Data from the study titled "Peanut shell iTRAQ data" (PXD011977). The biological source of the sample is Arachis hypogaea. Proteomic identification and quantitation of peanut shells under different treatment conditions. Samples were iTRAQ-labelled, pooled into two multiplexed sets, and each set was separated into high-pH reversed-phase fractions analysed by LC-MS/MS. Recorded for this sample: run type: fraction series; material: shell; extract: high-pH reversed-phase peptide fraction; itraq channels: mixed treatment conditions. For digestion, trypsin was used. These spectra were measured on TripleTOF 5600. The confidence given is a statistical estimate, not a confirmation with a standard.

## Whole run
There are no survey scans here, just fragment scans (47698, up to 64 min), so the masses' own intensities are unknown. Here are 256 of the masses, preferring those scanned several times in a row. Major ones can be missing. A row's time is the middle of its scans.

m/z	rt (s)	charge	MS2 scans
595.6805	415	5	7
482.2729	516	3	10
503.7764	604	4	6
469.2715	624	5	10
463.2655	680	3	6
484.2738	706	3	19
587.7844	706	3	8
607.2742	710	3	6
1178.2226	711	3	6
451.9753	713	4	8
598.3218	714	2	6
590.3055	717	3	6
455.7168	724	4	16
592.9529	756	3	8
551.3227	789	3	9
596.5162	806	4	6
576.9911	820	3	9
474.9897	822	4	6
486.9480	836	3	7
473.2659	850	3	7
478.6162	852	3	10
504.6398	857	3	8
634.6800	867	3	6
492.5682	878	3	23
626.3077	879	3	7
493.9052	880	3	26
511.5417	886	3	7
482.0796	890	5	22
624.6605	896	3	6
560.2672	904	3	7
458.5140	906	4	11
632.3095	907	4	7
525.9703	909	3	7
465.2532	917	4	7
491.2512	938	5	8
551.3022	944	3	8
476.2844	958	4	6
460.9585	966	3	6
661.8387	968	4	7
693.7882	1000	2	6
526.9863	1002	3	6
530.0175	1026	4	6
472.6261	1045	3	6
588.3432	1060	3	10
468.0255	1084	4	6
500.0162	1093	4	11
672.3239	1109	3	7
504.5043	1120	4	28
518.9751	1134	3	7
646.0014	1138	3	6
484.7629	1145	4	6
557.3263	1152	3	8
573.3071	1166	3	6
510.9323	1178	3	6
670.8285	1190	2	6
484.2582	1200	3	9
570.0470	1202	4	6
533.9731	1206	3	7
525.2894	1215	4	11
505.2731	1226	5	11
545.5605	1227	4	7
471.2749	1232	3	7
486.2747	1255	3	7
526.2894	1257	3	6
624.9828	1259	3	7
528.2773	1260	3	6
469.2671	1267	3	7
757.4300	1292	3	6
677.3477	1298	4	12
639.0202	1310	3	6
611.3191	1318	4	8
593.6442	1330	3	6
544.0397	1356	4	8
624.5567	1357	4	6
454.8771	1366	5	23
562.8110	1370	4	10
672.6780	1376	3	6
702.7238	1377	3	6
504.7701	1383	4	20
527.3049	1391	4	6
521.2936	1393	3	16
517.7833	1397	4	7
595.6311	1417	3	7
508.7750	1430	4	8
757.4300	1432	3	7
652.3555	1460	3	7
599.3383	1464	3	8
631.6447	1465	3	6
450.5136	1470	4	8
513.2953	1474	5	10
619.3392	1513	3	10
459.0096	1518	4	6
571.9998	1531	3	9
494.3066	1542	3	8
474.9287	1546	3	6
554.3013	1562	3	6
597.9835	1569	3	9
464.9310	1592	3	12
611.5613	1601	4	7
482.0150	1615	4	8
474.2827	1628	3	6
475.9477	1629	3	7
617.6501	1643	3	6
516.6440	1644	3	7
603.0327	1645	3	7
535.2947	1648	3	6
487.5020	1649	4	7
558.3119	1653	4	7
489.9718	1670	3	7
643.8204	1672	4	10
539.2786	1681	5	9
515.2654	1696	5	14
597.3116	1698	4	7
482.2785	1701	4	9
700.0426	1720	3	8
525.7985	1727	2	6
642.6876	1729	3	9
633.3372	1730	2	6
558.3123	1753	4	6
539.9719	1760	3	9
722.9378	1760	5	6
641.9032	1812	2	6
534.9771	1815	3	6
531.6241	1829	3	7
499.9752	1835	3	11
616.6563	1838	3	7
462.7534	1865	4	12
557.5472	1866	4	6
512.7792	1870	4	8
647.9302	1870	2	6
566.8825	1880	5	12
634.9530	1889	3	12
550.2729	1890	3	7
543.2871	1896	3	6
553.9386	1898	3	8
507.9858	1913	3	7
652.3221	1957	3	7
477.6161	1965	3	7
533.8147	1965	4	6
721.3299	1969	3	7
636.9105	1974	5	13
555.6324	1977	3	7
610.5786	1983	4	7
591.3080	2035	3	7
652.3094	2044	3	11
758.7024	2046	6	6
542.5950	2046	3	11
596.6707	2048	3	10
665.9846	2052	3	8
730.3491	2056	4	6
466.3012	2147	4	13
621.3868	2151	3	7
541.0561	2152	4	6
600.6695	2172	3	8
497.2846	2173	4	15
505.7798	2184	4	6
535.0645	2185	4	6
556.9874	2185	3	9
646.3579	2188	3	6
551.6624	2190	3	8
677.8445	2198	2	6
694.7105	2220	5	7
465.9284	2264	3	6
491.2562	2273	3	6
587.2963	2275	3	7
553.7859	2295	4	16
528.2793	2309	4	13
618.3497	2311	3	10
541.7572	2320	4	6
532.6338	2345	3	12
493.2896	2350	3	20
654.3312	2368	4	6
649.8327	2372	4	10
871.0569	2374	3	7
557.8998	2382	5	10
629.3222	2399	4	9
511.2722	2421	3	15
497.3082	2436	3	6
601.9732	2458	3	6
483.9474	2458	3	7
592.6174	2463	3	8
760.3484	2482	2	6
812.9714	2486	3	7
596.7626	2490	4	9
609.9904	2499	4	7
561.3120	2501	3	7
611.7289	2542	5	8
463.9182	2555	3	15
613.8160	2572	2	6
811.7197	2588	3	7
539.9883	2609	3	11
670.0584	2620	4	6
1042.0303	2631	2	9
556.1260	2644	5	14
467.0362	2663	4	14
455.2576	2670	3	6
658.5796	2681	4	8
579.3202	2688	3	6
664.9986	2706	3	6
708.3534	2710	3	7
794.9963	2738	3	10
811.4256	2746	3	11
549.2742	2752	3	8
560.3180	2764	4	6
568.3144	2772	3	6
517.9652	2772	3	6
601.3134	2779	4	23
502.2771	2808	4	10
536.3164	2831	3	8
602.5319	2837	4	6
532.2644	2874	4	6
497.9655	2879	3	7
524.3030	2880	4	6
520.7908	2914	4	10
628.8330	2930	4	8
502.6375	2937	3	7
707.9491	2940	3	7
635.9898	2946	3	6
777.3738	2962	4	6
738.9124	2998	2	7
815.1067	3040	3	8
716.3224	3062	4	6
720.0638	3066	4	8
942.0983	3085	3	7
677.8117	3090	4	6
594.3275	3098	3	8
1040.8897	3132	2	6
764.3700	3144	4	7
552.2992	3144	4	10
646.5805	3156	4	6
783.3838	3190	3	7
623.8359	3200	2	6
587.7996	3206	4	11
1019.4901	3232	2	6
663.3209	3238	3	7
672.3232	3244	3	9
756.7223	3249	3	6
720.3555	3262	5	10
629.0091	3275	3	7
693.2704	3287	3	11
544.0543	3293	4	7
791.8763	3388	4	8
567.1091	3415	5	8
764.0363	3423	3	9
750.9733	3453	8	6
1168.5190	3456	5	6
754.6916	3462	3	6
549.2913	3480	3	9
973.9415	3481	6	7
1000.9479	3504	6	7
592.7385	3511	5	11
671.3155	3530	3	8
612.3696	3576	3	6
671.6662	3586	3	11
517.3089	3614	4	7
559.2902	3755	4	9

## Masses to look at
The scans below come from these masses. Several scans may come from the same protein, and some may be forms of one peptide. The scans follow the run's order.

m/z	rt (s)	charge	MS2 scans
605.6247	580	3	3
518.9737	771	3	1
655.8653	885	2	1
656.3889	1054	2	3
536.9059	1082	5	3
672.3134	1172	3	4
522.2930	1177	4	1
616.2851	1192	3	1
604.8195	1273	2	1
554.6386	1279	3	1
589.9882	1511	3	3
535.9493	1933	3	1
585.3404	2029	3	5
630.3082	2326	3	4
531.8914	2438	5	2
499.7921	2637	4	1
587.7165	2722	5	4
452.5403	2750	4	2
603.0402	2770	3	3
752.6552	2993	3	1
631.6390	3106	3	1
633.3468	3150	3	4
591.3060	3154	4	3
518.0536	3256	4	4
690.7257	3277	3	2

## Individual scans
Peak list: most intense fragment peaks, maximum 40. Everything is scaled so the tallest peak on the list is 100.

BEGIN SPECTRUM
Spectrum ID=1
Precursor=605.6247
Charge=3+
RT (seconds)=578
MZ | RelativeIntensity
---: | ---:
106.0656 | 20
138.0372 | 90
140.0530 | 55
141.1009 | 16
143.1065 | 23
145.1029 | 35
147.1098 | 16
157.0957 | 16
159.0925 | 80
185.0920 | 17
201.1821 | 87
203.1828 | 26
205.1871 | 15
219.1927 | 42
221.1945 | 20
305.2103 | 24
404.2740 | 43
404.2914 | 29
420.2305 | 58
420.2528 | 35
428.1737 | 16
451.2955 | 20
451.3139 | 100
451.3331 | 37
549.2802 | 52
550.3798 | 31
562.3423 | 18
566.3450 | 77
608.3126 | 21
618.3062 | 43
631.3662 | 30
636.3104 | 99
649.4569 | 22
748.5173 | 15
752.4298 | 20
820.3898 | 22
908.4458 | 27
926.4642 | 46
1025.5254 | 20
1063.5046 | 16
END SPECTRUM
Peaks accounted for: 159.0925 (imm W) | 305.2103 (intact tag) | 420.2305 (b1) | 428.1737 (internal-PSQD) | 451.3139 (y1) | 549.2802 (b2) | 566.3450 (y2) | 608.3126 (a3) | 618.3062 (b3-H2O) | 636.3104 (b3) | 752.4298 (y3) | 820.3898 (b5) | 1063.5046 (b7)
Best candidate: (+304.21)-DESPSQDWDK(+304.21)
Match probability: 99%
From: Uncharacterized protein (Ahy_B08g094224, A0A444Y8H9)

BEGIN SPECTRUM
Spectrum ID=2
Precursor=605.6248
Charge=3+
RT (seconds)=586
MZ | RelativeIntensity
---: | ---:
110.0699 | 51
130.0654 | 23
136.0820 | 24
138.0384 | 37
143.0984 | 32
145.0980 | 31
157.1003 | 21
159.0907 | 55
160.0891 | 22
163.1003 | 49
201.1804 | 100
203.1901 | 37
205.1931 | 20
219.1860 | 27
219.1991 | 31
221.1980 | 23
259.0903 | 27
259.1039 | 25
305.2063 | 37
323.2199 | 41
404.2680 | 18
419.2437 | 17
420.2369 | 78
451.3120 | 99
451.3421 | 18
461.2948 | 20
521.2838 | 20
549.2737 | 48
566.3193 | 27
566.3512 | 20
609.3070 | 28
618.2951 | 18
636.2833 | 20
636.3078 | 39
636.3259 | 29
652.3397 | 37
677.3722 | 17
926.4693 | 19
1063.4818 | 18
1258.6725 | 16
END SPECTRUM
The same precursor as scan 1 and at about the same time. Recurring here: scan 1's b1, b2, b3, b7, y1 and y2.
Peaks accounted for: 159.0907 (imm W) | 305.2063 (intact tag) | 420.2369 (b1) | 451.3120 (y1) | 521.2838 (a2) | 549.2737 (b2) | 566.3512 (y2) | 618.2951 (b3-H2O) | 636.3078 (b3) | 1063.4818 (b7)
Best candidate: (+304.21)-DESPSQDWDK(+304.21)
Match probability: 99%
From: Uncharacterized protein (Ahy_B08g094224, A0A444Y8H9)

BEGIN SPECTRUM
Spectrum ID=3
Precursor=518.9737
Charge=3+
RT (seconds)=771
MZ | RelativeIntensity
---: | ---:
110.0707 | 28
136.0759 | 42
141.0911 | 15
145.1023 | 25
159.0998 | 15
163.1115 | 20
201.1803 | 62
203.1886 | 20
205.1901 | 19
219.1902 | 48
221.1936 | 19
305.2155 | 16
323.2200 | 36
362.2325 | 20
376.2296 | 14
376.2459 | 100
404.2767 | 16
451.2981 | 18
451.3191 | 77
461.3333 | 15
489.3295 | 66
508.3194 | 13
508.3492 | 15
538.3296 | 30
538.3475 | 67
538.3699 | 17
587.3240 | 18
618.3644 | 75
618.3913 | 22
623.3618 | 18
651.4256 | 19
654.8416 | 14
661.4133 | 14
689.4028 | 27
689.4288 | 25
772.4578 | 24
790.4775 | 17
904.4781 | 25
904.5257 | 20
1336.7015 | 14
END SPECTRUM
Peaks accounted for: 305.2155 (intact tag) | 376.2459 (b1) | 451.3191 (y1) | 461.3333 (a2) | 489.3295 (b2) | 538.3475 (y2) | 618.3644 (b3) | 651.4256 (y3) | 661.4133 (a4) | 689.4028 (b4) | 772.4578 (b5-H2O) | 790.4775 (b5) | 904.5257 (b6)
Best candidate: (+304.21)-ALEATNLSK(+304.21)
Match probability: 99%
From: RRM domain-containing protein (Ahy_A02g005185, A0A445E5Y0)

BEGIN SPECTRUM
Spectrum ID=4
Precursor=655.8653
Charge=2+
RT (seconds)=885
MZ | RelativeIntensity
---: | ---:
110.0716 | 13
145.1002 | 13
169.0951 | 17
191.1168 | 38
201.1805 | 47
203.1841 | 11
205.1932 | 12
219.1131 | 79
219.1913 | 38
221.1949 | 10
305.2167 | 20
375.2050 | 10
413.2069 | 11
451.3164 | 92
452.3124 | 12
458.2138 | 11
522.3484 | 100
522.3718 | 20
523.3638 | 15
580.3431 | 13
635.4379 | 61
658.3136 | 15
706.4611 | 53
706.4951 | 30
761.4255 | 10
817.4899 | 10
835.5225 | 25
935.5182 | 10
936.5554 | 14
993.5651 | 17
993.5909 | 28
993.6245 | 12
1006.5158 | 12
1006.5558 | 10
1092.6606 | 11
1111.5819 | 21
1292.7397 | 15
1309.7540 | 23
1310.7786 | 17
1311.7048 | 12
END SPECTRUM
Peaks accounted for: 191.1168 (a2) | 219.1131 (b2) | 305.2167 (intact tag) | 375.2050 (b4) | 451.3164 (y1) | 452.3124 (y1+i) | 522.3484 (y2) | 635.4379 (y3) | 658.3136 (b7-H2O) | 706.4611 (y4) | 817.4899 (y5-H2O) | 835.5225 (y5) | 936.5554 (y6) | 993.5909 (y7) | 1092.6606 (y8) | 1310.7786 (parent)
Best candidate: FAVGTEAIAK(+304.21)
Match probability: 99%
From: Phosphoglycerate kinase (Ahy_A07g035836, A0A445CEI5)

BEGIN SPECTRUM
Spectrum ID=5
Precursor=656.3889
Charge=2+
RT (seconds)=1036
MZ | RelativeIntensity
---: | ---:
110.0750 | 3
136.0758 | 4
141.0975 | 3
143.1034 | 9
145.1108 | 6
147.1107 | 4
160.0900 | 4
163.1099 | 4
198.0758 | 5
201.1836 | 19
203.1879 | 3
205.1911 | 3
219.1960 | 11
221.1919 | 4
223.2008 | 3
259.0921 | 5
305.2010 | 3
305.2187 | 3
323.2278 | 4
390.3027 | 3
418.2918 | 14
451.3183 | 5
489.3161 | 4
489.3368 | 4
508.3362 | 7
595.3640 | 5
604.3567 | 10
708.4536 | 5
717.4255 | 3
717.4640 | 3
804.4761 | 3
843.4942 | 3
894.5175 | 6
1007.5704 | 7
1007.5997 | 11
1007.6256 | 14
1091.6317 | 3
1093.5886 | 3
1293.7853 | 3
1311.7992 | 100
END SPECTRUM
Peaks accounted for: 390.3027 (a1) | 418.2918 (b1) | 451.3183 (y1) | 489.3368 (b2) | 508.3362 (y2) | 595.3640 (y3) | 604.3567 (b3) | 708.4536 (y4) | 804.4761 (b5) | 843.4942 (b6-H2O) | 894.5175 (y6) | 1311.7992 (parent)
Best candidate: (+304.21)-LADLSGK(+304.21)
Match probability: 99%
From: Phosphoglycerate kinase (Ahy_A07g035836, A0A445CEI5)

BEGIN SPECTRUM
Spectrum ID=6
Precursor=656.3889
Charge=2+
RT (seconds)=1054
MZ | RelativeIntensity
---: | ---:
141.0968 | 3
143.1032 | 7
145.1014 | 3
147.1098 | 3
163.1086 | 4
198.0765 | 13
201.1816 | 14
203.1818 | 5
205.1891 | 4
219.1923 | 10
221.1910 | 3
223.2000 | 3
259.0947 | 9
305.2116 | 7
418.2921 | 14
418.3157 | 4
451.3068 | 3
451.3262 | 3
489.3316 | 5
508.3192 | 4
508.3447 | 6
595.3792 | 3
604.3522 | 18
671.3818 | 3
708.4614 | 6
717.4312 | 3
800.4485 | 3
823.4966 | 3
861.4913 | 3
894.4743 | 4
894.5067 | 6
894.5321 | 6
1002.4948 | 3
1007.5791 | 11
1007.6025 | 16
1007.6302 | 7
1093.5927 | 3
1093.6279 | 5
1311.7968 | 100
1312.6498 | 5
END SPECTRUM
The same precursor as scan 5 and at about the same time. The peaks in common include that scan's b1, b2, b3, y1, y2, y4 and y6.
Peaks accounted for: 305.2116 (intact tag) | 418.2921 (b1) | 451.3262 (y1) | 489.3316 (b2) | 508.3447 (y2) | 595.3792 (y3) | 604.3522 (b3) | 708.4614 (y4) | 717.4312 (b4) | 823.4966 (y5) | 861.4913 (b6) | 894.5321 (y6)
Best candidate: (+304.21)-LADLSGK(+304.21)
Match probability: 99%
From: Phosphoglycerate kinase (Ahy_A07g035836, A0A445CEI5)

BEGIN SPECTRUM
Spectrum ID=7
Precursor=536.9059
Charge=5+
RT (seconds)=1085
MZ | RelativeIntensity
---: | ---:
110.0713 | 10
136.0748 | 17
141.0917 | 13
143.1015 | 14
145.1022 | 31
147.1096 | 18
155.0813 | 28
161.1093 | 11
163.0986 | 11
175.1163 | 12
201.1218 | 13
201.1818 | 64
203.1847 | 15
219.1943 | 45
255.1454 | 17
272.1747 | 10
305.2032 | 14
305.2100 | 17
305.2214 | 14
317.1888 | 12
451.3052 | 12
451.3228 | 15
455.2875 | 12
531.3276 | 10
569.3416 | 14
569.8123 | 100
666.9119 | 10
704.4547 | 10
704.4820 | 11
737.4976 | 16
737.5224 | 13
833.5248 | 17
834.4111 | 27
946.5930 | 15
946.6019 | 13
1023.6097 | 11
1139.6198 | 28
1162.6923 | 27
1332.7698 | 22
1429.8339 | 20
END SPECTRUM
Peaks accounted for: 175.1163 (y1) | 255.1454 (y2-NH3) | 272.1747 (y2) | 305.2100 (intact tag) | 455.2875 (b3^2) | 531.3276 (y6^2) | 569.8123 (b5^2) | 666.9119 (y9^2) | 704.4820 (y3) | 737.5224 (b1) | 833.5248 (y4) | 946.6019 (y5) | 1023.6097 (b4) | 1162.6923 (y7) | 1332.7698 (y9) | 1429.8339 (y10)
Best candidate: (+304.21)-K(+304.21)GDNDLPGLTDIEK(+304.21)PR
Match probability: 99%
From: 40S ribosomal protein S6 (Ahy_A10g051097, A0A445BBI6)

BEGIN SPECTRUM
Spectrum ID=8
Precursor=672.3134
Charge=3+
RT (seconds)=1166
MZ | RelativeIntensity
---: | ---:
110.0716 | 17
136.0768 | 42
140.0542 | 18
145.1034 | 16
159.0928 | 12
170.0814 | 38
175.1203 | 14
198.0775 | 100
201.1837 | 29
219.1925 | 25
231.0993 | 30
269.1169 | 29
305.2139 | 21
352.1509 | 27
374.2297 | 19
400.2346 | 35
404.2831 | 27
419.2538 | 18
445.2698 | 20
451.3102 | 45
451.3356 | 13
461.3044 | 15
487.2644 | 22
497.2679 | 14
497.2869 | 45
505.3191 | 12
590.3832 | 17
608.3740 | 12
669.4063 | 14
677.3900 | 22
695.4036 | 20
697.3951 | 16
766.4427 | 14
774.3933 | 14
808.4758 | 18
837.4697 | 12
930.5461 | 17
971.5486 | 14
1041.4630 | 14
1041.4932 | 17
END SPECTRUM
Peaks accounted for: 136.0768 (imm Y) | 159.0928 (imm W) | 175.1203 (y1) | 305.2139 (intact tag) | 400.2346 (y4) | 419.2538 (b1) | 487.2644 (y5) | 774.3933 (y7) | 1041.4932 (b6)
Best candidate: (+304.21)-NQYDTDVTTWSPAGR
Match probability: 90%
From: ornithine carbamoyltransferase (Ahy_B06g086135, A0A444YWV9)

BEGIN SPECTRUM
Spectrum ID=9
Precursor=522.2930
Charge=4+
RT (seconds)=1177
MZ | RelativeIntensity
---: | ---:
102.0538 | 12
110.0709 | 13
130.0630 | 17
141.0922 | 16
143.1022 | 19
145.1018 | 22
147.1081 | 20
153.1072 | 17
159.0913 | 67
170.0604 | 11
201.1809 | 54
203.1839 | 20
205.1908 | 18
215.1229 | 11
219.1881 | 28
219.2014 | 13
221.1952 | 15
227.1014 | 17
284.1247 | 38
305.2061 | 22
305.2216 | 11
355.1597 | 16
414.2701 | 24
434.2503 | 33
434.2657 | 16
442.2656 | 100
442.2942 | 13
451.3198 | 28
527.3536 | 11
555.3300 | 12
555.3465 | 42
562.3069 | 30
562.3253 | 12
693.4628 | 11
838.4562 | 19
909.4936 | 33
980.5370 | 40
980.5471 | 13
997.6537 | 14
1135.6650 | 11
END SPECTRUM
Peaks accounted for: 102.0538 (imm E) | 434.2503 (b1) | 451.3198 (y1) | 562.3069 (b2) | 1135.6650 (y7)
Best candidate: (+304.21)-EQIEFTADQLRK(+304.21)
Match probability: 90%
From: Agenet domain-containing protein (Ahy_B09g096273, A0A444XJI9)

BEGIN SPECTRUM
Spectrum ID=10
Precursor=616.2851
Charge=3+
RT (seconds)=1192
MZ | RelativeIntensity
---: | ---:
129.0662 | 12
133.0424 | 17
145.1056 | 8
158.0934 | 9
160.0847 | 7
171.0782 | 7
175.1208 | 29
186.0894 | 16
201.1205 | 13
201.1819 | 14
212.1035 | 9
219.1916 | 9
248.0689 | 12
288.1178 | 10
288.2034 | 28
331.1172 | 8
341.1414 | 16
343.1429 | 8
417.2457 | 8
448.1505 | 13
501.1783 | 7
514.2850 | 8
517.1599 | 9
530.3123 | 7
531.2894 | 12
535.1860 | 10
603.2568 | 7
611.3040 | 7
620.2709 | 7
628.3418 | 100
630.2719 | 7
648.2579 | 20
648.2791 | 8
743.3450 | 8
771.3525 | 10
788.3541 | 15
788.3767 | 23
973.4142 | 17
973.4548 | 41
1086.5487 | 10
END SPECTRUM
Peaks accounted for: 133.0424 (imm C(cam)) | 158.0934 (y1-NH3) | 175.1208 (y1) | 186.0894 (internal-GQ) | 201.1205 (b2) | 212.1035 (internal-PN) | 248.0689 (internal-SC(+57.02)) | 288.1178 (internal-TAD) | 288.2034 (y2) | 341.1414 (internal-PNE) | 343.1429 (b3-H2O) | 417.2457 (y3) | 448.1505 (internal-C(+57.02)TAD) | 501.1783 (internal-C(+57.02)PNE) | 531.2894 (y4) | 611.3040 (y5-NH3) | 620.2709 (a6) | 628.3418 (y5) | 648.2579 (b6) | 743.3450 (b7-H2O) | 771.3525 (y6-NH3) | 788.3767 (y6) | 973.4548 (y8) | 1086.5487 (y9)
Best candidate: ISC(+57.02)TADIIGQC(+57.02)PNELR
Match probability: 99%
From: Thaumatin-like protein (Ahy_A05g024607, A0A445D6U0)

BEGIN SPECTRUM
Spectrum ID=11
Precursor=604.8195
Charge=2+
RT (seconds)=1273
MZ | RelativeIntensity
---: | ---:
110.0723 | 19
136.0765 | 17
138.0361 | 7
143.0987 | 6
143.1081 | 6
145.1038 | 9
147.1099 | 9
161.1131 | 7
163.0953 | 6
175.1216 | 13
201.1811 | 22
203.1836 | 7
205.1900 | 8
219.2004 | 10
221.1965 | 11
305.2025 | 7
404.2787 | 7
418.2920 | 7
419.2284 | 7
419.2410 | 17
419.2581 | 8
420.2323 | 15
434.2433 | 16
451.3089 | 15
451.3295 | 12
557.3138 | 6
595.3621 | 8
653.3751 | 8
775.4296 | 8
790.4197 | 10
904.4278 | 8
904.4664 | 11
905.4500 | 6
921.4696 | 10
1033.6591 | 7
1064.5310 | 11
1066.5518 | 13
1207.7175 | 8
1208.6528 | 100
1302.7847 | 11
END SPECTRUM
Peaks accounted for: 175.1216 (y1) | 419.2410 (y3) | 434.2433 (b1) | 775.4296 (y6) | 790.4197 (b4) | 904.4278 (b5-NH3) | 921.4696 (b5) | 1208.6528 (parent)
Best candidate: (+304.21)-EIQDMLR
Match probability: 99%
From: Uncharacterized protein (Ahy_B08g094224, A0A444Y8H9)

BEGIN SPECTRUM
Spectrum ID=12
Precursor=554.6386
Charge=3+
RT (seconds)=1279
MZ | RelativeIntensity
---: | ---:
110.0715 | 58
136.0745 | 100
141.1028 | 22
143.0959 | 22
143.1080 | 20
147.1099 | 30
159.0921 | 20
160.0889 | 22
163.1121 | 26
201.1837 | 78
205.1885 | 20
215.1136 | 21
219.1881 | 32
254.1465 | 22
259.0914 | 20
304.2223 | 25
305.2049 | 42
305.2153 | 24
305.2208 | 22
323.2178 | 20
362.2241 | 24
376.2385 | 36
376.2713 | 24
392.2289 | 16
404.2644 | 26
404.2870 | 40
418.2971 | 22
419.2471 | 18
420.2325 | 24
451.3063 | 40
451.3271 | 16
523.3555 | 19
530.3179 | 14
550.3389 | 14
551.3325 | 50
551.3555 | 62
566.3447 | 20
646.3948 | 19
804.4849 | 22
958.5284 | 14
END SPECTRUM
Peaks accounted for: 136.0745 (imm Y) | 305.2153 (intact tag) | 376.2713 (a1) | 404.2870 (b1) | 420.2325 (y8^3) | 451.3271 (y1) | 523.3555 (a2) | 551.3555 (b2) | 566.3447 (y2) | 804.4849 (b5)
Best candidate: (+304.21)-VFPVGYEDK(+304.21)
Match probability: 90%
From: Uncharacterized protein (Ahy_B06g079855, A0A444YGD3)

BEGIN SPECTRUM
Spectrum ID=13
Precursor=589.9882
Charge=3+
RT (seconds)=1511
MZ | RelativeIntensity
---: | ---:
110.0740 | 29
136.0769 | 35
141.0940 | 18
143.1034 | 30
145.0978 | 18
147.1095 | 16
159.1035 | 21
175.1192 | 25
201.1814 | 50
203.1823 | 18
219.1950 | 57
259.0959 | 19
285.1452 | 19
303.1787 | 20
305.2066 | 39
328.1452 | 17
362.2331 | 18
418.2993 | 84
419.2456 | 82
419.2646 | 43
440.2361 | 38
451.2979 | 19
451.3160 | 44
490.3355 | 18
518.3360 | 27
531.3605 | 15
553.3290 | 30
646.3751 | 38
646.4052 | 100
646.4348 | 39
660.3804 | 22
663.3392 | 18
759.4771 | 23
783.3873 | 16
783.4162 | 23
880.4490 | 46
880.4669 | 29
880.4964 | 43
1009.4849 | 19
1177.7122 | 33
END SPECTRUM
Peaks accounted for: 110.0740 (imm H) | 175.1192 (y1) | 303.1787 (y2) | 328.1452 (internal-EPT) | 418.2993 (b1) | 440.2361 (y3) | 553.3290 (y4) | 646.4052 (b3) | 759.4771 (b4) | 783.4162 (y6) | 880.4669 (y7) | 1009.4849 (y8)
Best candidate: (+304.21)-ILDIEPTEIHQR
Match probability: 99%
From: fructose-bisphosphatase (Ahy_A04g019694, A0A445DGE4)

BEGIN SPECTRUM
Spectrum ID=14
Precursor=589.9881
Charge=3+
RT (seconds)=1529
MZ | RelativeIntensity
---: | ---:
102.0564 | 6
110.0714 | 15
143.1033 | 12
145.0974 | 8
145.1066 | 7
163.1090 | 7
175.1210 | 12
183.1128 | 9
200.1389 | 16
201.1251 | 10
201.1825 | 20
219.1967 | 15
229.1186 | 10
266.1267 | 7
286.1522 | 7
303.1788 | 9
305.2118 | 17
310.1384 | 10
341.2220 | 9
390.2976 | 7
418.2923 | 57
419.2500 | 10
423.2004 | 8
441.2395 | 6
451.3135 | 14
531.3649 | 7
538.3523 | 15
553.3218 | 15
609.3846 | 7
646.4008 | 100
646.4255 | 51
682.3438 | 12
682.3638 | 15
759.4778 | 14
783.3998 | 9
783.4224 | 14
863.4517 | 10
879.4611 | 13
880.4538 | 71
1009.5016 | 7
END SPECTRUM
Same precursor as scan 13 and at about the same time. Recurring here: that scan's b3, b4, y1, y2, y4, y6, y7 and y8.
Peaks accounted for: 102.0564 (imm E) | 110.0714 (imm H) | 175.1210 (y1) | 201.1251 (internal-LD-CO) | 229.1186 (internal-LD) | 266.1267 (internal-HQ) | 286.1522 (y2-NH3) | 303.1788 (y2) | 305.2118 (intact tag) | 390.2976 (a1) | 418.2923 (b1) | 423.2004 (y3-NH3) | 531.3649 (b2) | 553.3218 (y4) | 646.4008 (b3) | 682.3638 (y5) | 759.4778 (b4) | 783.3998 (y6) | 863.4517 (y7-NH3) | 880.4538 (y7) | 1009.5016 (y8)
Best candidate: (+304.21)-ILDIEPTEIHQR
Match probability: 99%
From: fructose-bisphosphatase (Ahy_A04g019694, A0A445DGE4)

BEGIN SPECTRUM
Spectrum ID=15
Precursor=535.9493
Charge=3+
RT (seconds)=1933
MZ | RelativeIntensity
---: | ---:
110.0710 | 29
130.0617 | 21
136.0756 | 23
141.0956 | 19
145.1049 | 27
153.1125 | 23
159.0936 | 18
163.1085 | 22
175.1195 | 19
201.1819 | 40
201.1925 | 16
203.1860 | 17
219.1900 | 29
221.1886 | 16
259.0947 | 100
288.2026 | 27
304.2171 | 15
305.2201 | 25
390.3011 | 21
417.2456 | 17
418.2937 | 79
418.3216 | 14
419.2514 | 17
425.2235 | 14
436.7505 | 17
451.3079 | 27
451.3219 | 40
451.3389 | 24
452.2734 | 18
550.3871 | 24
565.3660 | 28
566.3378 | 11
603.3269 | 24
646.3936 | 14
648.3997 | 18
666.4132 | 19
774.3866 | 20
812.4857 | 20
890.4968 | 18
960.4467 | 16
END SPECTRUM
Peaks accounted for: 159.0936 (imm W) | 175.1195 (y1) | 288.2026 (y2) | 390.3011 (a1) | 417.2456 (y3) | 418.2937 (b1) | 603.3269 (y4) | 646.3936 (b3) | 774.3866 (y6) | 960.4467 (y8)
Best candidate: (+304.21)-LIDGEGNWELR
Match probability: 99%
From: ABC transporter D family member (Ahy_A03g010598, A0A445DMU5)

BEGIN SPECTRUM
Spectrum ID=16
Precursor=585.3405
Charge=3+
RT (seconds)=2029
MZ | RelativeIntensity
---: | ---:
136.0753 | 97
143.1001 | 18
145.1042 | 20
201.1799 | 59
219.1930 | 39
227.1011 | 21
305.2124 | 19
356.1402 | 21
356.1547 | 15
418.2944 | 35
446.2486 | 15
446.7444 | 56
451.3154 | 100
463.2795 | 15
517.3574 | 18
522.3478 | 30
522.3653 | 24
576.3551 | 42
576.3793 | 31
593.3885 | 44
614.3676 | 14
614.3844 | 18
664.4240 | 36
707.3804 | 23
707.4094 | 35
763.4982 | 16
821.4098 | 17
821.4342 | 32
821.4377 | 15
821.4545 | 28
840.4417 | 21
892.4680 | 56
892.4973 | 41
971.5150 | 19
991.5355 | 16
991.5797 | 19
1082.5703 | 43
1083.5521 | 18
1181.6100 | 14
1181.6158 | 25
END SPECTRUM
Peaks accounted for: 305.2124 (intact tag) | 451.3154 (y1) | 463.2795 (b2) | 522.3478 (y2) | 576.3551 (b3) | 593.3885 (y3) | 664.4240 (y4) | 707.4094 (b4) | 763.4982 (y5) | 821.4545 (b5) | 892.4973 (b6) | 991.5355 (b7)
Best candidate: (+304.21)-GTLMNAVVAAAK(+304.21)
Match probability: 99%
From: Pyrroline-5-carboxylate reductase (Ahy_A06g026881, A0A445CM34)

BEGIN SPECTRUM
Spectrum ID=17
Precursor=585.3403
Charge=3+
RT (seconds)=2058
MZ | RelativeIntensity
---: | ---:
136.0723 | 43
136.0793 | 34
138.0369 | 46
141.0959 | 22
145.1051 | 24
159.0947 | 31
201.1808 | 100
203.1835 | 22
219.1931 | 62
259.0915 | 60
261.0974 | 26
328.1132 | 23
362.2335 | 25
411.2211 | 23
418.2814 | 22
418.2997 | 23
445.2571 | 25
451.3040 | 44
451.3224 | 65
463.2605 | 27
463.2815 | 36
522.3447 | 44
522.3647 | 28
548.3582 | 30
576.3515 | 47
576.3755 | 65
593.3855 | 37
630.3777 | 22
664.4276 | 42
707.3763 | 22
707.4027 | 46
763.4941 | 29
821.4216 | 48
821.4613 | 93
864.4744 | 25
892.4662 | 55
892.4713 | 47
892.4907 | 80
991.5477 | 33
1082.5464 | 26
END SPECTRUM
The same precursor as scan 16 and at about the same time. Shared peaks include that scan's b4, b5, b6, b7, y1, y3, y4 and y5.
Peaks accounted for: 362.2335 (b1) | 445.2571 (b2-H2O) | 451.3224 (y1) | 463.2815 (b2) | 522.3647 (y2) | 548.3582 (a3) | 576.3755 (b3) | 593.3855 (y3) | 664.4276 (y4) | 707.4027 (b4) | 763.4941 (y5) | 821.4613 (b5) | 892.4907 (b6) | 991.5477 (b7)
Best candidate: (+304.21)-GTLMNAVVAAAK(+304.21)
Match probability: 99%
From: Pyrroline-5-carboxylate reductase (Ahy_A06g026881, A0A445CM34)

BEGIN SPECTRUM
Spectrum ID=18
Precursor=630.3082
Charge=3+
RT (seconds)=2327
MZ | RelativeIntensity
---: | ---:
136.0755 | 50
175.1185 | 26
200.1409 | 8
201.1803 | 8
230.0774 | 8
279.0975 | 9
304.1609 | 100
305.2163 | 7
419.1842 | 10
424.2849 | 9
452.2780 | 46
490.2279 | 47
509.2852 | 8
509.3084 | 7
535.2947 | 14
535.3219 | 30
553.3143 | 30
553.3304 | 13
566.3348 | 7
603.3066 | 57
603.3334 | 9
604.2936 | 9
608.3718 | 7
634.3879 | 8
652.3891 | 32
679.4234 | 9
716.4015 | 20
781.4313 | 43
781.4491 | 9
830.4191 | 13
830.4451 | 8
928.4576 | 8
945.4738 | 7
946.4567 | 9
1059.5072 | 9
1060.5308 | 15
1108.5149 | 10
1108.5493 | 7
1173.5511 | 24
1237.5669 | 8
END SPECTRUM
Peaks accounted for: 136.0755 (imm Y) | 175.1185 (y1) | 230.0774 (internal-DN) | 279.0975 (internal-YD) | 304.1609 (y2) | 305.2163 (intact tag) | 419.1842 (y3) | 424.2849 (a1) | 452.2780 (b1) | 490.2279 (y4) | 535.3219 (b2-H2O) | 553.3304 (b2) | 603.3066 (y5) | 634.3879 (b3-H2O) | 652.3891 (b3) | 716.4015 (y6) | 781.4313 (b4) | 830.4451 (y7) | 928.4576 (y8-NH3) | 945.4738 (y8) | 1059.5072 (b6) | 1108.5149 (y9) | 1173.5511 (b7) | 1237.5669 (y10)
Best candidate: (+304.21)-FTVEYDNLLADER
Match probability: 99%
From: Agenet domain-containing protein (Ahy_B09g096273, A0A444XJI9)

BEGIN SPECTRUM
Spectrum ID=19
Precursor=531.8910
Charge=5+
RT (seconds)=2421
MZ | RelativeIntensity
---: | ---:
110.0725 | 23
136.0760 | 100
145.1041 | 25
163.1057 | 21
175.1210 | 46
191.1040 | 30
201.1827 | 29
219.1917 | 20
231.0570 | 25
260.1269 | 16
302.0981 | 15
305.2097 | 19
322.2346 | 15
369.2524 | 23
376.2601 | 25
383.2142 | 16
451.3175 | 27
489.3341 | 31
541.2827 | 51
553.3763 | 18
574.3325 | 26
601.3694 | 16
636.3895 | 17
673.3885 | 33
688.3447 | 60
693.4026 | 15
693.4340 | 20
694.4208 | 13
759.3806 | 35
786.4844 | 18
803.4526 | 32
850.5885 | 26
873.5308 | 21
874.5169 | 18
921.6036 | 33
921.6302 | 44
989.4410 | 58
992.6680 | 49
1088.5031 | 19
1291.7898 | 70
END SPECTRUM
Peaks accounted for: 110.0725 (imm H) | 136.0760 (imm Y) | 175.1210 (y1) | 231.0570 (internal-N(+0.98)D) | 302.0981 (internal-N(+0.98)DA) | 305.2097 (intact tag) | 369.2524 (b1^2) | 383.2142 (y3) | 541.2827 (y5) | 553.3763 (b5^2) | 688.3447 (y6) | 694.4208 (b8-NH3^2) | 759.3806 (y7) | 850.5885 (b2) | 921.6302 (b3) | 989.4410 (y9) | 992.6680 (b4) | 1088.5031 (y10) | 1291.7898 (b7)
Best candidate: (+304.21)-K(+304.21)LAALADLYVN(+0.98)DAFGTAHR
Match probability: 90%
From: Phosphoglycerate kinase (Ahy_A07g035836, A0A445CEI5)

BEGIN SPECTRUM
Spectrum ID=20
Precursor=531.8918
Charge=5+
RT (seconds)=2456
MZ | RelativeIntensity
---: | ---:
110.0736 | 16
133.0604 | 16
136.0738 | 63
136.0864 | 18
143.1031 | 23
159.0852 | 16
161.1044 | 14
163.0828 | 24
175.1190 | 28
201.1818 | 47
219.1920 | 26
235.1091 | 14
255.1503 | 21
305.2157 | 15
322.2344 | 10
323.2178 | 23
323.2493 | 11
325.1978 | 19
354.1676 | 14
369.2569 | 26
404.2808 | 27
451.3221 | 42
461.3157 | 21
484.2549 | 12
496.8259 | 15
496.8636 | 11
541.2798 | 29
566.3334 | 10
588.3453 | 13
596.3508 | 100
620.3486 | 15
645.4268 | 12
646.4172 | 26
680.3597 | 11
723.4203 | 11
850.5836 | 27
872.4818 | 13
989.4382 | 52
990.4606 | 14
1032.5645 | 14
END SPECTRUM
The same precursor as scan 19. Shared peaks include scan 19's b1^2, b2, y1, y5 and y9.
Peaks accounted for: 110.0736 (imm H) | 136.0738 (imm Y) | 175.1190 (y1) | 369.2569 (b1^2) | 461.3157 (b3^2) | 484.2549 (y4) | 496.8259 (b4^2) | 541.2798 (y5) | 646.4172 (b7^2) | 850.5836 (b2) | 989.4382 (y9)
Best candidate: (+304.21)-K(+304.21)LAALADLYVN(+0.98)DAFGTAHR
Match probability: 65%
Also possible: (+304.21)-K(+304.21)LAALADLYVNDAFGTAHR as its M+1 isotope [25%]
The extra dalton could be deamidation or an isotope peak.
From: Phosphoglycerate kinase (Ahy_A07g035836, A0A445CEI5)

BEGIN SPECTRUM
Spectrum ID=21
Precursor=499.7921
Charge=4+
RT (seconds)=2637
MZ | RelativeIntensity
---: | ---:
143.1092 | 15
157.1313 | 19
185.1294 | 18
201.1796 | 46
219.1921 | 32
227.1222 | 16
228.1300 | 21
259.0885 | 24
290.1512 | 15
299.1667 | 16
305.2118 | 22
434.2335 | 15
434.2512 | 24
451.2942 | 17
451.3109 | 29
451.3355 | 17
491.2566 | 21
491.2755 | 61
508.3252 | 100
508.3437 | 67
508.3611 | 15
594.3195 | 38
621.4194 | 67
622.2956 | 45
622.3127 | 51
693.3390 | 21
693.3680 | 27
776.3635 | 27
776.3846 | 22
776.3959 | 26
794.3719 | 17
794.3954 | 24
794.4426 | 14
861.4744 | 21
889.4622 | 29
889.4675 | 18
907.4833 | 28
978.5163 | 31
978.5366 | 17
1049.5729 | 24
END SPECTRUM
Peaks accounted for: 157.1313 (internal-LA-CO) | 185.1294 (internal-LA) | 228.1300 (internal-LN) | 299.1667 (internal-ALN) | 305.2118 (intact tag) | 434.2512 (b1) | 451.3109 (y1) | 491.2755 (b2) | 508.3437 (y2) | 594.3195 (a3) | 621.4194 (y3) | 622.3127 (b3) | 693.3390 (b4) | 776.3959 (b5-H2O) | 794.3954 (b5) | 889.4675 (b6-H2O) | 907.4833 (b6) | 978.5163 (b7) | 1049.5729 (b8)
Best candidate: (+304.21)-EGMATLAALNVLGK(+304.21)
Match probability: 99%
From: glycerate dehydrogenase (DS421_19g670680, A0A6B9VGE8)

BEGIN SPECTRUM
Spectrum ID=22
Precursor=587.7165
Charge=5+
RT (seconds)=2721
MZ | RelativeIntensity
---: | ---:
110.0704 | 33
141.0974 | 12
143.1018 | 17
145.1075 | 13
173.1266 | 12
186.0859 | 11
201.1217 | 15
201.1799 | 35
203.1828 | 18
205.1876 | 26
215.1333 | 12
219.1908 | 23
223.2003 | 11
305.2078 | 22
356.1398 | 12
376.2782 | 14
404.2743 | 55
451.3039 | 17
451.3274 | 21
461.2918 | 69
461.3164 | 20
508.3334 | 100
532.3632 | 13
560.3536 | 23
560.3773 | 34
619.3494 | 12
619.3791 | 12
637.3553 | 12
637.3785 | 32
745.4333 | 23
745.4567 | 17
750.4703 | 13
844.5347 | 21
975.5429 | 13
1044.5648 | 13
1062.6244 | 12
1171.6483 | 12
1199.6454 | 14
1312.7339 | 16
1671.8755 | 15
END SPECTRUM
Peaks accounted for: 110.0704 (imm H) | 173.1266 (internal-IS-CO) | 186.0859 (internal-AN) | 201.1217 (internal-IS) | 305.2078 (intact tag) | 356.1398 (internal-MSH) | 376.2782 (a1) | 404.2743 (b1) | 451.3274 (y1) | 461.2918 (b2) | 508.3334 (y2) | 532.3632 (a3) | 560.3773 (b3) | 619.3791 (y3-H2O) | 637.3785 (y3) | 745.4567 (b5) | 750.4703 (y4) | 844.5347 (b6) | 975.5429 (b7) | 1044.5648 (b8-H2O) | 1062.6244 (b8) | 1171.6483 (a9) | 1199.6454 (b9) | 1312.7339 (b10) | 1671.8755 (b15)
Best candidate: (+304.21)-VGVANVMSHISTGGGASLELLEGK(+304.21)
Match probability: 99%
From: Phosphoglycerate kinase (Ahy_A07g035836, A0A445CEI5)

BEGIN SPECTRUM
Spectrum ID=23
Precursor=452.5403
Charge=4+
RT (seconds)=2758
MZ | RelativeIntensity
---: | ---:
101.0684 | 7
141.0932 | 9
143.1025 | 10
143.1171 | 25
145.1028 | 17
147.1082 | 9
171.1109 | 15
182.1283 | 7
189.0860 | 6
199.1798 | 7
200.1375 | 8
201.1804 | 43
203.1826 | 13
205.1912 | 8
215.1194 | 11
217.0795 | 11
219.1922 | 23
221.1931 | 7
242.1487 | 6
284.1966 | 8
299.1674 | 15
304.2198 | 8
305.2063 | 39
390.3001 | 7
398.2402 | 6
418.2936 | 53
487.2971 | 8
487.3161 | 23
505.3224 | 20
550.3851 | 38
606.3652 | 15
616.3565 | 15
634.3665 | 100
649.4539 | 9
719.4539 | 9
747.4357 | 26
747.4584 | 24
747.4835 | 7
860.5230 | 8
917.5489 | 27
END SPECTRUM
Peaks accounted for: 101.0684 (imm Q) | 143.1171 (internal-IG-CO) | 171.1109 (internal-IG) | 189.0860 (internal-SE-CO) | 217.0795 (internal-SE) | 242.1487 (internal-IQ) | 284.1966 (internal-LIG) | 299.1674 (internal-GIQ) | 305.2063 (intact tag) | 390.3001 (a1) | 398.2402 (internal-GIQV) | 418.2936 (b1) | 487.3161 (b2-H2O) | 505.3224 (b2) | 550.3851 (y2) | 606.3652 (a3) | 616.3565 (b3-H2O) | 634.3665 (b3) | 649.4539 (y3) | 719.4539 (a4) | 747.4584 (b4) | 860.5230 (b5) | 917.5489 (b6)
Best candidate: (+304.21)-LSELIGIQVVK(+304.21)
Match probability: 99%
From: Phosphoglycerate kinase (Ahy_A07g035836, A0A445CEI5)

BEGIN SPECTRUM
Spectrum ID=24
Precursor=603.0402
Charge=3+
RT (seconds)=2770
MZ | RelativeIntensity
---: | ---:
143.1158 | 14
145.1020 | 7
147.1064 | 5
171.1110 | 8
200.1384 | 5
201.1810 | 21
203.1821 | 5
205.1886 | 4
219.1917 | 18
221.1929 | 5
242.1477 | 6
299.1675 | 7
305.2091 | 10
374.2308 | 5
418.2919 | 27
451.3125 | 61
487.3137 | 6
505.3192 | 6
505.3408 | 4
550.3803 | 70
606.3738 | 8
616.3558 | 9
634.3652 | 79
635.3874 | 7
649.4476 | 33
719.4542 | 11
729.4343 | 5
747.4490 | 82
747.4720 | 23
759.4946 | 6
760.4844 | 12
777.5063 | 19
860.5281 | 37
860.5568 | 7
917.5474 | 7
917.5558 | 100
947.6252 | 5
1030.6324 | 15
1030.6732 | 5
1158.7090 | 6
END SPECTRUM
The same neutral mass as scan 23, in a different charge state and at about the same time. Shared peaks include that scan's b1, b2, b3, b4, b5, b6, y2 and y3.
Peaks accounted for: 143.1158 (internal-IG-CO) | 171.1110 (internal-IG) | 242.1477 (internal-IQ) | 299.1675 (internal-GIQ) | 305.2091 (intact tag) | 418.2919 (b1) | 451.3125 (y1) | 487.3137 (b2-H2O) | 505.3192 (b2) | 550.3803 (y2) | 606.3738 (a3) | 616.3558 (b3-H2O) | 634.3652 (b3) | 649.4476 (y3) | 719.4542 (a4) | 729.4343 (b4-H2O) | 747.4490 (b4) | 759.4946 (y4-H2O) | 760.4844 (y4-NH3) | 777.5063 (y4) | 860.5281 (b5) | 917.5558 (b6) | 1030.6324 (b7)
Best candidate: (+304.21)-LSELIGIQVVK(+304.21)
Match probability: 99%
From: Phosphoglycerate kinase (Ahy_A07g035836, A0A445CEI5)

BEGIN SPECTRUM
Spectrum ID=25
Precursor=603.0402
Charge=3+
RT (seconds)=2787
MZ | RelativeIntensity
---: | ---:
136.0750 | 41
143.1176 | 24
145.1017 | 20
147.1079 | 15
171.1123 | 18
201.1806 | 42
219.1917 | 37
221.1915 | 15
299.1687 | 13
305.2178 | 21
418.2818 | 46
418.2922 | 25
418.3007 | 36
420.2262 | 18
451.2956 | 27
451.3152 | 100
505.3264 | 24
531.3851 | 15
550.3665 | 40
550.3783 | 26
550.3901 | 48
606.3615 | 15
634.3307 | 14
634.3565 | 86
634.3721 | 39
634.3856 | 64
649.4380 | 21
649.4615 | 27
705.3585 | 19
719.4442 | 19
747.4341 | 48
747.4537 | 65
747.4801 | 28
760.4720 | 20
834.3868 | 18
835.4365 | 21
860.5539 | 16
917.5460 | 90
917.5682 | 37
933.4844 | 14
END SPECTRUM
The same precursor as scan 24 and at about the same time. Recurring here: scan 24's b1, b2, b3, b4, b6, y1, y2 and y3.
Peaks accounted for: 299.1687 (internal-GIQ) | 305.2178 (intact tag) | 418.3007 (b1) | 451.3152 (y1) | 505.3264 (b2) | 550.3901 (y2) | 606.3615 (a3) | 634.3721 (b3) | 649.4615 (y3) | 747.4537 (b4) | 760.4720 (y4-NH3) | 860.5539 (b5) | 917.5682 (b6)
Best candidate: (+304.21)-LSELIGIQVVK(+304.21)
Match probability: 99%
From: Phosphoglycerate kinase (Ahy_A07g035836, A0A445CEI5)

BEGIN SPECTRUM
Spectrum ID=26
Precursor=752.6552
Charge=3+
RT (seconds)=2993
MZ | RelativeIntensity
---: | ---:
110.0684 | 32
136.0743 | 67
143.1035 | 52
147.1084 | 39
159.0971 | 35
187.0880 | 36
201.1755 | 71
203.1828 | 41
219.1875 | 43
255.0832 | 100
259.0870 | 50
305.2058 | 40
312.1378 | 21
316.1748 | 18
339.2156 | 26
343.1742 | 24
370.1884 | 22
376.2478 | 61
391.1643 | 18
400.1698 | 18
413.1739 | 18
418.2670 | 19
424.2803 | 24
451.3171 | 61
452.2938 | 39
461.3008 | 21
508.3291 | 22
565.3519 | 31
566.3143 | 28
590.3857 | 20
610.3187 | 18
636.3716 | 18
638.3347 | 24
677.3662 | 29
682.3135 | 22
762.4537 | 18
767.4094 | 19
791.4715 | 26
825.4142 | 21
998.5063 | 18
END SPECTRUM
Peaks accounted for: none made
Best candidate: none found

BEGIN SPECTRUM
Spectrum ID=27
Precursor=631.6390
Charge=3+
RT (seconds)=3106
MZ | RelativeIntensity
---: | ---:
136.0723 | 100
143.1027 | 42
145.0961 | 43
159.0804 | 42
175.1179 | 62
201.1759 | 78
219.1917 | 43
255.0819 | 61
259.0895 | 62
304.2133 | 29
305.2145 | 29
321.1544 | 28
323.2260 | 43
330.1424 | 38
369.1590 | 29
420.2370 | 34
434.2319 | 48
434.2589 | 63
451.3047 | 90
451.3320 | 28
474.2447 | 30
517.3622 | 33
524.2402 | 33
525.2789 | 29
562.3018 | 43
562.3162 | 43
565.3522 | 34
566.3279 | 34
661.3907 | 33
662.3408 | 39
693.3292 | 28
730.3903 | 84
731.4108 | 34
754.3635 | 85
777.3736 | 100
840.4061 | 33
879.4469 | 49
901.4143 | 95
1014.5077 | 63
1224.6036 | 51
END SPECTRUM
Peaks accounted for: 175.1179 (y1) | 305.2145 (intact tag) | 321.1544 (y2-NH3) | 369.1590 (y5-NH3^2) | 434.2589 (b1) | 562.3162 (b2) | 661.3907 (b3) | 730.3903 (b4-H2O) | 731.4108 (b4-NH3) | 754.3635 (y5) | 879.4469 (b5) | 901.4143 (y6) | 1014.5077 (y7)
Best candidate: (+304.21)-EQVSMLFTEWYR
Match probability: 95%
From: CCR4-NOT transcription complex subunit (Ahy_A02g009473, A0A445EHC9)

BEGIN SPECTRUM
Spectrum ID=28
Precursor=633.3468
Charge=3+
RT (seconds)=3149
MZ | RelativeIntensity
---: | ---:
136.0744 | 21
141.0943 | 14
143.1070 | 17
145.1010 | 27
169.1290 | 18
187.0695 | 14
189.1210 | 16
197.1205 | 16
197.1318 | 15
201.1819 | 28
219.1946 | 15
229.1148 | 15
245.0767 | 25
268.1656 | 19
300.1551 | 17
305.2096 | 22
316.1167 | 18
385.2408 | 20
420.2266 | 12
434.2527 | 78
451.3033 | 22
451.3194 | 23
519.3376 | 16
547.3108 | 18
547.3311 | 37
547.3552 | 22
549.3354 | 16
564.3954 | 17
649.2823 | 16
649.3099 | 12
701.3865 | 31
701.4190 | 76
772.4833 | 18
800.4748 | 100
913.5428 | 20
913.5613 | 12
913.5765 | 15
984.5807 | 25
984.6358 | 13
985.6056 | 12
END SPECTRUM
Peaks accounted for: 189.1210 (y2) | 229.1148 (internal-LD) | 245.0767 (internal-DE) | 268.1656 (internal-LPG) | 300.1551 (internal-ALD) | 305.2096 (intact tag) | 316.1167 (internal-DEA) | 385.2408 (y4) | 434.2527 (b1) | 519.3376 (a2) | 547.3311 (b2) | 701.4190 (b4) | 772.4833 (a5) | 800.4748 (b5) | 913.5613 (b6) | 984.5807 (b7)
Best candidate: (+304.21)-ELPGVLALDEATPVAV
Match probability: 99%
From: Phosphoglycerate kinase (Ahy_A07g035836, A0A445CEI5)

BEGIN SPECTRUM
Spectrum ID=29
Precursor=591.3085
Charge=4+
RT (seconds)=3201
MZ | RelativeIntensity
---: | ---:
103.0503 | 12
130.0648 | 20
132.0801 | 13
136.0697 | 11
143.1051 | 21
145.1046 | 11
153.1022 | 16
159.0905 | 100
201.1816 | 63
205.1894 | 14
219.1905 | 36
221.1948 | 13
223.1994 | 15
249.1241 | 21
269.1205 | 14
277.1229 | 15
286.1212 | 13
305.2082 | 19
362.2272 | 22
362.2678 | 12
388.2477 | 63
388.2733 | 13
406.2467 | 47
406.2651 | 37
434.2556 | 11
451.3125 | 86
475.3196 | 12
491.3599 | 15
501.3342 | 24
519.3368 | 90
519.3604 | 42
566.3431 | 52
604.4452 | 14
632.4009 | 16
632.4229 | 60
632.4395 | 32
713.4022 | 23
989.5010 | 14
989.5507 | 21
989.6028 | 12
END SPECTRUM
Peaks accounted for: 159.0905 (imm W) | 269.1205 (internal-NGP) | 286.1212 (internal-GPM) | 305.2082 (intact tag) | 406.2651 (b1) | 451.3125 (y1) | 491.3599 (a2) | 501.3342 (b2-H2O) | 519.3368 (b2) | 566.3431 (y2) | 604.4452 (a3) | 632.4229 (b3) | 713.4022 (y3) | 989.5010 (y5) | 989.5507 (b6)
Best candidate: (+304.21)-TIIWNGPMGVFEFDK(+304.21)
Match probability: 99%
From: Phosphoglycerate kinase (Ahy_A07g035836, A0A445CEI5)

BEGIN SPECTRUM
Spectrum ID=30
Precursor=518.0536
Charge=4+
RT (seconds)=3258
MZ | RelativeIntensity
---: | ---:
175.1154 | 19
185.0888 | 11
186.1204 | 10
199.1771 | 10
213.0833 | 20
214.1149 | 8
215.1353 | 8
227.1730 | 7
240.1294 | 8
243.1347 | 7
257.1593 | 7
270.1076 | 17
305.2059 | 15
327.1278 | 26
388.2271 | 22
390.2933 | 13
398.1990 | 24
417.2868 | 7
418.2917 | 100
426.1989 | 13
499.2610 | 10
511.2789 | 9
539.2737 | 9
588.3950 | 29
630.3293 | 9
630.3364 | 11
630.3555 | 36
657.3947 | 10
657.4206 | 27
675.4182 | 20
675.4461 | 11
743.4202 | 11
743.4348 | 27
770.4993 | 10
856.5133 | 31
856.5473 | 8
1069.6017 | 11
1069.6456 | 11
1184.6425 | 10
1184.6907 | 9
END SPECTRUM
Peaks accounted for: 175.1154 (y1) | 185.0888 (internal-PD-CO) | 186.1204 (internal-NV-CO) | 199.1771 (internal-LL-CO) | 213.0833 (internal-PD) | 214.1149 (internal-NV) | 215.1353 (internal-LE-CO) | 227.1730 (internal-LL) | 243.1347 (internal-LE) | 257.1593 (y2-NH3) | 270.1076 (internal-PDG) | 305.2059 (intact tag) | 327.1278 (internal-PDGG) | 388.2271 (y3) | 390.2933 (a1) | 418.2917 (b1) | 426.1989 (internal-PDGGV) | 499.2610 (y4-H2O) | 539.2737 (internal-PDGGVL) | 588.3950 (b3) | 630.3555 (y5) | 657.4206 (b4-H2O) | 675.4461 (b4) | 743.4348 (y6) | 770.4993 (b5-H2O) | 856.5133 (y7) | 1069.6456 (y10) | 1184.6425 (y11)
Best candidate: (+304.21)-LVASLPDGGVLLLENVR
Match probability: 99%
From: Phosphoglycerate kinase (Ahy_A07g035836, A0A445CEI5)

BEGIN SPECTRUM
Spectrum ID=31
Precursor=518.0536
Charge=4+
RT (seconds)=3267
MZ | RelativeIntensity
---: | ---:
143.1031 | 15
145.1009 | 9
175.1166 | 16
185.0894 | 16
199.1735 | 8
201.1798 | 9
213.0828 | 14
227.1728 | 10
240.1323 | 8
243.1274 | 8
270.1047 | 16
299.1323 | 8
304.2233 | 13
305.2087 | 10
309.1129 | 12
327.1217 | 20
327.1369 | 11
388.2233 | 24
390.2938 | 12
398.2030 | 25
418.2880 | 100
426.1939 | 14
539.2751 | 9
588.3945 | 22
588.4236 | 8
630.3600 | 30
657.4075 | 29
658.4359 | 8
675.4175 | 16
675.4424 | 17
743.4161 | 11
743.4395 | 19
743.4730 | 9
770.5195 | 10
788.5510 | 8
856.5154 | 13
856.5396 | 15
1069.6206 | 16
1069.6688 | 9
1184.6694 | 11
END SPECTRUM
Same precursor as scan 30 and at about the same time. Recurring here: scan 30's b1, b3, b4, y1, y3, y5, y6 and y7.
Peaks accounted for: 175.1166 (y1) | 185.0894 (internal-PD-CO) | 213.0828 (internal-PD) | 227.1728 (internal-LL) | 243.1274 (internal-LE) | 270.1047 (internal-PDG) | 305.2087 (intact tag) | 327.1217 (internal-PDGG) | 388.2233 (y3) | 390.2938 (a1) | 418.2880 (b1) | 426.1939 (internal-PDGGV) | 539.2751 (internal-PDGGVL) | 588.3945 (b3) | 630.3600 (y5) | 657.4075 (b4-H2O) | 675.4424 (b4) | 743.4395 (y6) | 770.5195 (b5-H2O) | 856.5154 (y7) | 1069.6206 (y10) | 1184.6694 (y11)
Best candidate: (+304.21)-LVASLPDGGVLLLENVR
Match probability: 99%
From: Phosphoglycerate kinase (Ahy_A07g035836, A0A445CEI5)

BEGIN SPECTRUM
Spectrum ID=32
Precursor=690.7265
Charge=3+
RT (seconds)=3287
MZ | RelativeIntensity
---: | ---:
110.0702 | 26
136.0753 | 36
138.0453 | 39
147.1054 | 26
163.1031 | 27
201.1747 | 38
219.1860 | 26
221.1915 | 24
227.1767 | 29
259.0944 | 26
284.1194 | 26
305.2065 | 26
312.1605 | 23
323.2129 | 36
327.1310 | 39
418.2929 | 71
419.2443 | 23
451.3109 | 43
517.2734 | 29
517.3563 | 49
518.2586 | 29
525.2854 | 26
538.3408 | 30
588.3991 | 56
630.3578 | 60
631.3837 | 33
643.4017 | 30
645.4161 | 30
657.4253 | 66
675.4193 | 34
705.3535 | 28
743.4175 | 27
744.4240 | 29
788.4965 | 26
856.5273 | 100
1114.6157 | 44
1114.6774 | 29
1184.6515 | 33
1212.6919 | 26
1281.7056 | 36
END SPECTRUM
Peaks accounted for: 227.1767 (internal-LL) | 305.2065 (intact tag) | 327.1310 (internal-PDGG) | 418.2929 (b1) | 517.2734 (y4) | 517.3563 (b2) | 588.3991 (b3) | 630.3578 (y5) | 657.4253 (b4-H2O) | 675.4193 (b4) | 743.4175 (y6) | 744.4240 (y6+i) | 788.4965 (b5) | 856.5273 (y7) | 1114.6157 (b9) | 1184.6515 (y11) | 1281.7056 (y12)
Best candidate: (+304.21)-LVASLPDGGVLLLENVR as its M+1 isotope
Match probability: 90%
From: Phosphoglycerate kinase (Ahy_A07g035836, A0A445CEI5)

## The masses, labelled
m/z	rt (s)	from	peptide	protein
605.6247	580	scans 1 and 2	(+304.21)-DESPSQDWDK(+304.21)	Uncharacterized protein (A0A444Y8H9)
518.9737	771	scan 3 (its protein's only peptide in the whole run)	(+304.21)-ALEATNLSK(+304.21)	RRM domain-containing protein (A0A445E5Y0) (rests on one peptide)
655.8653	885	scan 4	FAVGTEAIAK(+304.21)	Phosphoglycerate kinase (A0A445CEI5)
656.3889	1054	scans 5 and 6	(+304.21)-LADLSGK(+304.21)	Phosphoglycerate kinase (A0A445CEI5)
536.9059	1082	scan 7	(+304.21)-K(+304.21)GDNDLPGLTDIEK(+304.21)PR	40S ribosomal protein S6 (A0A445BBI6)
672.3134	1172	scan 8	(+304.21)-NQYDTDVTTWSPAGR	ornithine carbamoyltransferase (A0A444YWV9)
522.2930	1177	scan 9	(+304.21)-EQIEFTADQLRK(+304.21)	Agenet domain-containing protein (A0A444XJI9)
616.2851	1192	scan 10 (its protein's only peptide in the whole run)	ISC(+57.02)TADIIGQC(+57.02)PNELR	Thaumatin-like protein (A0A445D6U0) (rests on one peptide)
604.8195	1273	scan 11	(+304.21)-EIQDMLR	Uncharacterized protein (A0A444Y8H9)
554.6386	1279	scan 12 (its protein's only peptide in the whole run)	(+304.21)-VFPVGYEDK(+304.21)	Uncharacterized protein (A0A444YGD3) (rests on one peptide)
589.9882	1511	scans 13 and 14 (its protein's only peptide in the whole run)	(+304.21)-ILDIEPTEIHQR	fructose-bisphosphatase (A0A445DGE4) (rests on one peptide)
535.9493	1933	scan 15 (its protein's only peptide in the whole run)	(+304.21)-LIDGEGNWELR	ABC transporter D family member (A0A445DMU5) (rests on one peptide)
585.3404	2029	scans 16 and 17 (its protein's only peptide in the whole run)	(+304.21)-GTLMNAVVAAAK(+304.21)	Pyrroline-5-carboxylate reductase (A0A445CM34) (rests on one peptide)
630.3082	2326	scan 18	(+304.21)-FTVEYDNLLADER	Agenet domain-containing protein (A0A444XJI9)
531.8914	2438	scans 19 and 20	(+304.21)-K(+304.21)LAALADLYVN(+0.98)DAFGTAHR	Phosphoglycerate kinase (A0A445CEI5)
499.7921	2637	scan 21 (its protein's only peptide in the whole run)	(+304.21)-EGMATLAALNVLGK(+304.21)	glycerate dehydrogenase (A0A6B9VGE8) (rests on one peptide)
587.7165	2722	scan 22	(+304.21)-VGVANVMSHISTGGGASLELLEGK(+304.21)	Phosphoglycerate kinase (A0A445CEI5)
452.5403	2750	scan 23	(+304.21)-LSELIGIQVVK(+304.21)	Phosphoglycerate kinase (A0A445CEI5)
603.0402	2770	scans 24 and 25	(+304.21)-LSELIGIQVVK(+304.21)	Phosphoglycerate kinase (A0A445CEI5)
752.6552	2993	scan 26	no label	-
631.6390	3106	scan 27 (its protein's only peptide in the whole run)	(+304.21)-EQVSMLFTEWYR	CCR4-NOT transcription complex subunit (A0A445EHC9) (rests on one peptide)
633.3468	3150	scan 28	(+304.21)-ELPGVLALDEATPVAV	Phosphoglycerate kinase (A0A445CEI5)
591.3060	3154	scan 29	(+304.21)-TIIWNGPMGVFEFDK(+304.21)	Phosphoglycerate kinase (A0A445CEI5)
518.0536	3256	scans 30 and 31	(+304.21)-LVASLPDGGVLLLENVR	Phosphoglycerate kinase (A0A445CEI5)
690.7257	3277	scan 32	(+304.21)-LVASLPDGGVLLLENVR as its M+1 isotope	Phosphoglycerate kinase (A0A445CEI5)

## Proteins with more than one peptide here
- Scans 1, 2 and 11: 2 peptides of Uncharacterized protein (Ahy_B08g094224, A0A444Y8H9). These scans cover residues 565-574 and 733-739 of its 1308 residues.
- Scans 4, 5, 6, 19, 20, 22, 23, 24, 25, 28, 29, 30, 31 and 32: 8 peptides of Phosphoglycerate kinase (Ahy_A07g035836, A0A445CEI5). These scans cover residues 166-176, 188-204, 219-237, 399-423, 425-431 and 449-488 of its 488 residues.
- Scans 9 and 18: 2 peptides of Agenet domain-containing protein (Ahy_B09g096273, A0A444XJI9). These scans cover residues 66-78 and 141-152 of its 381 residues.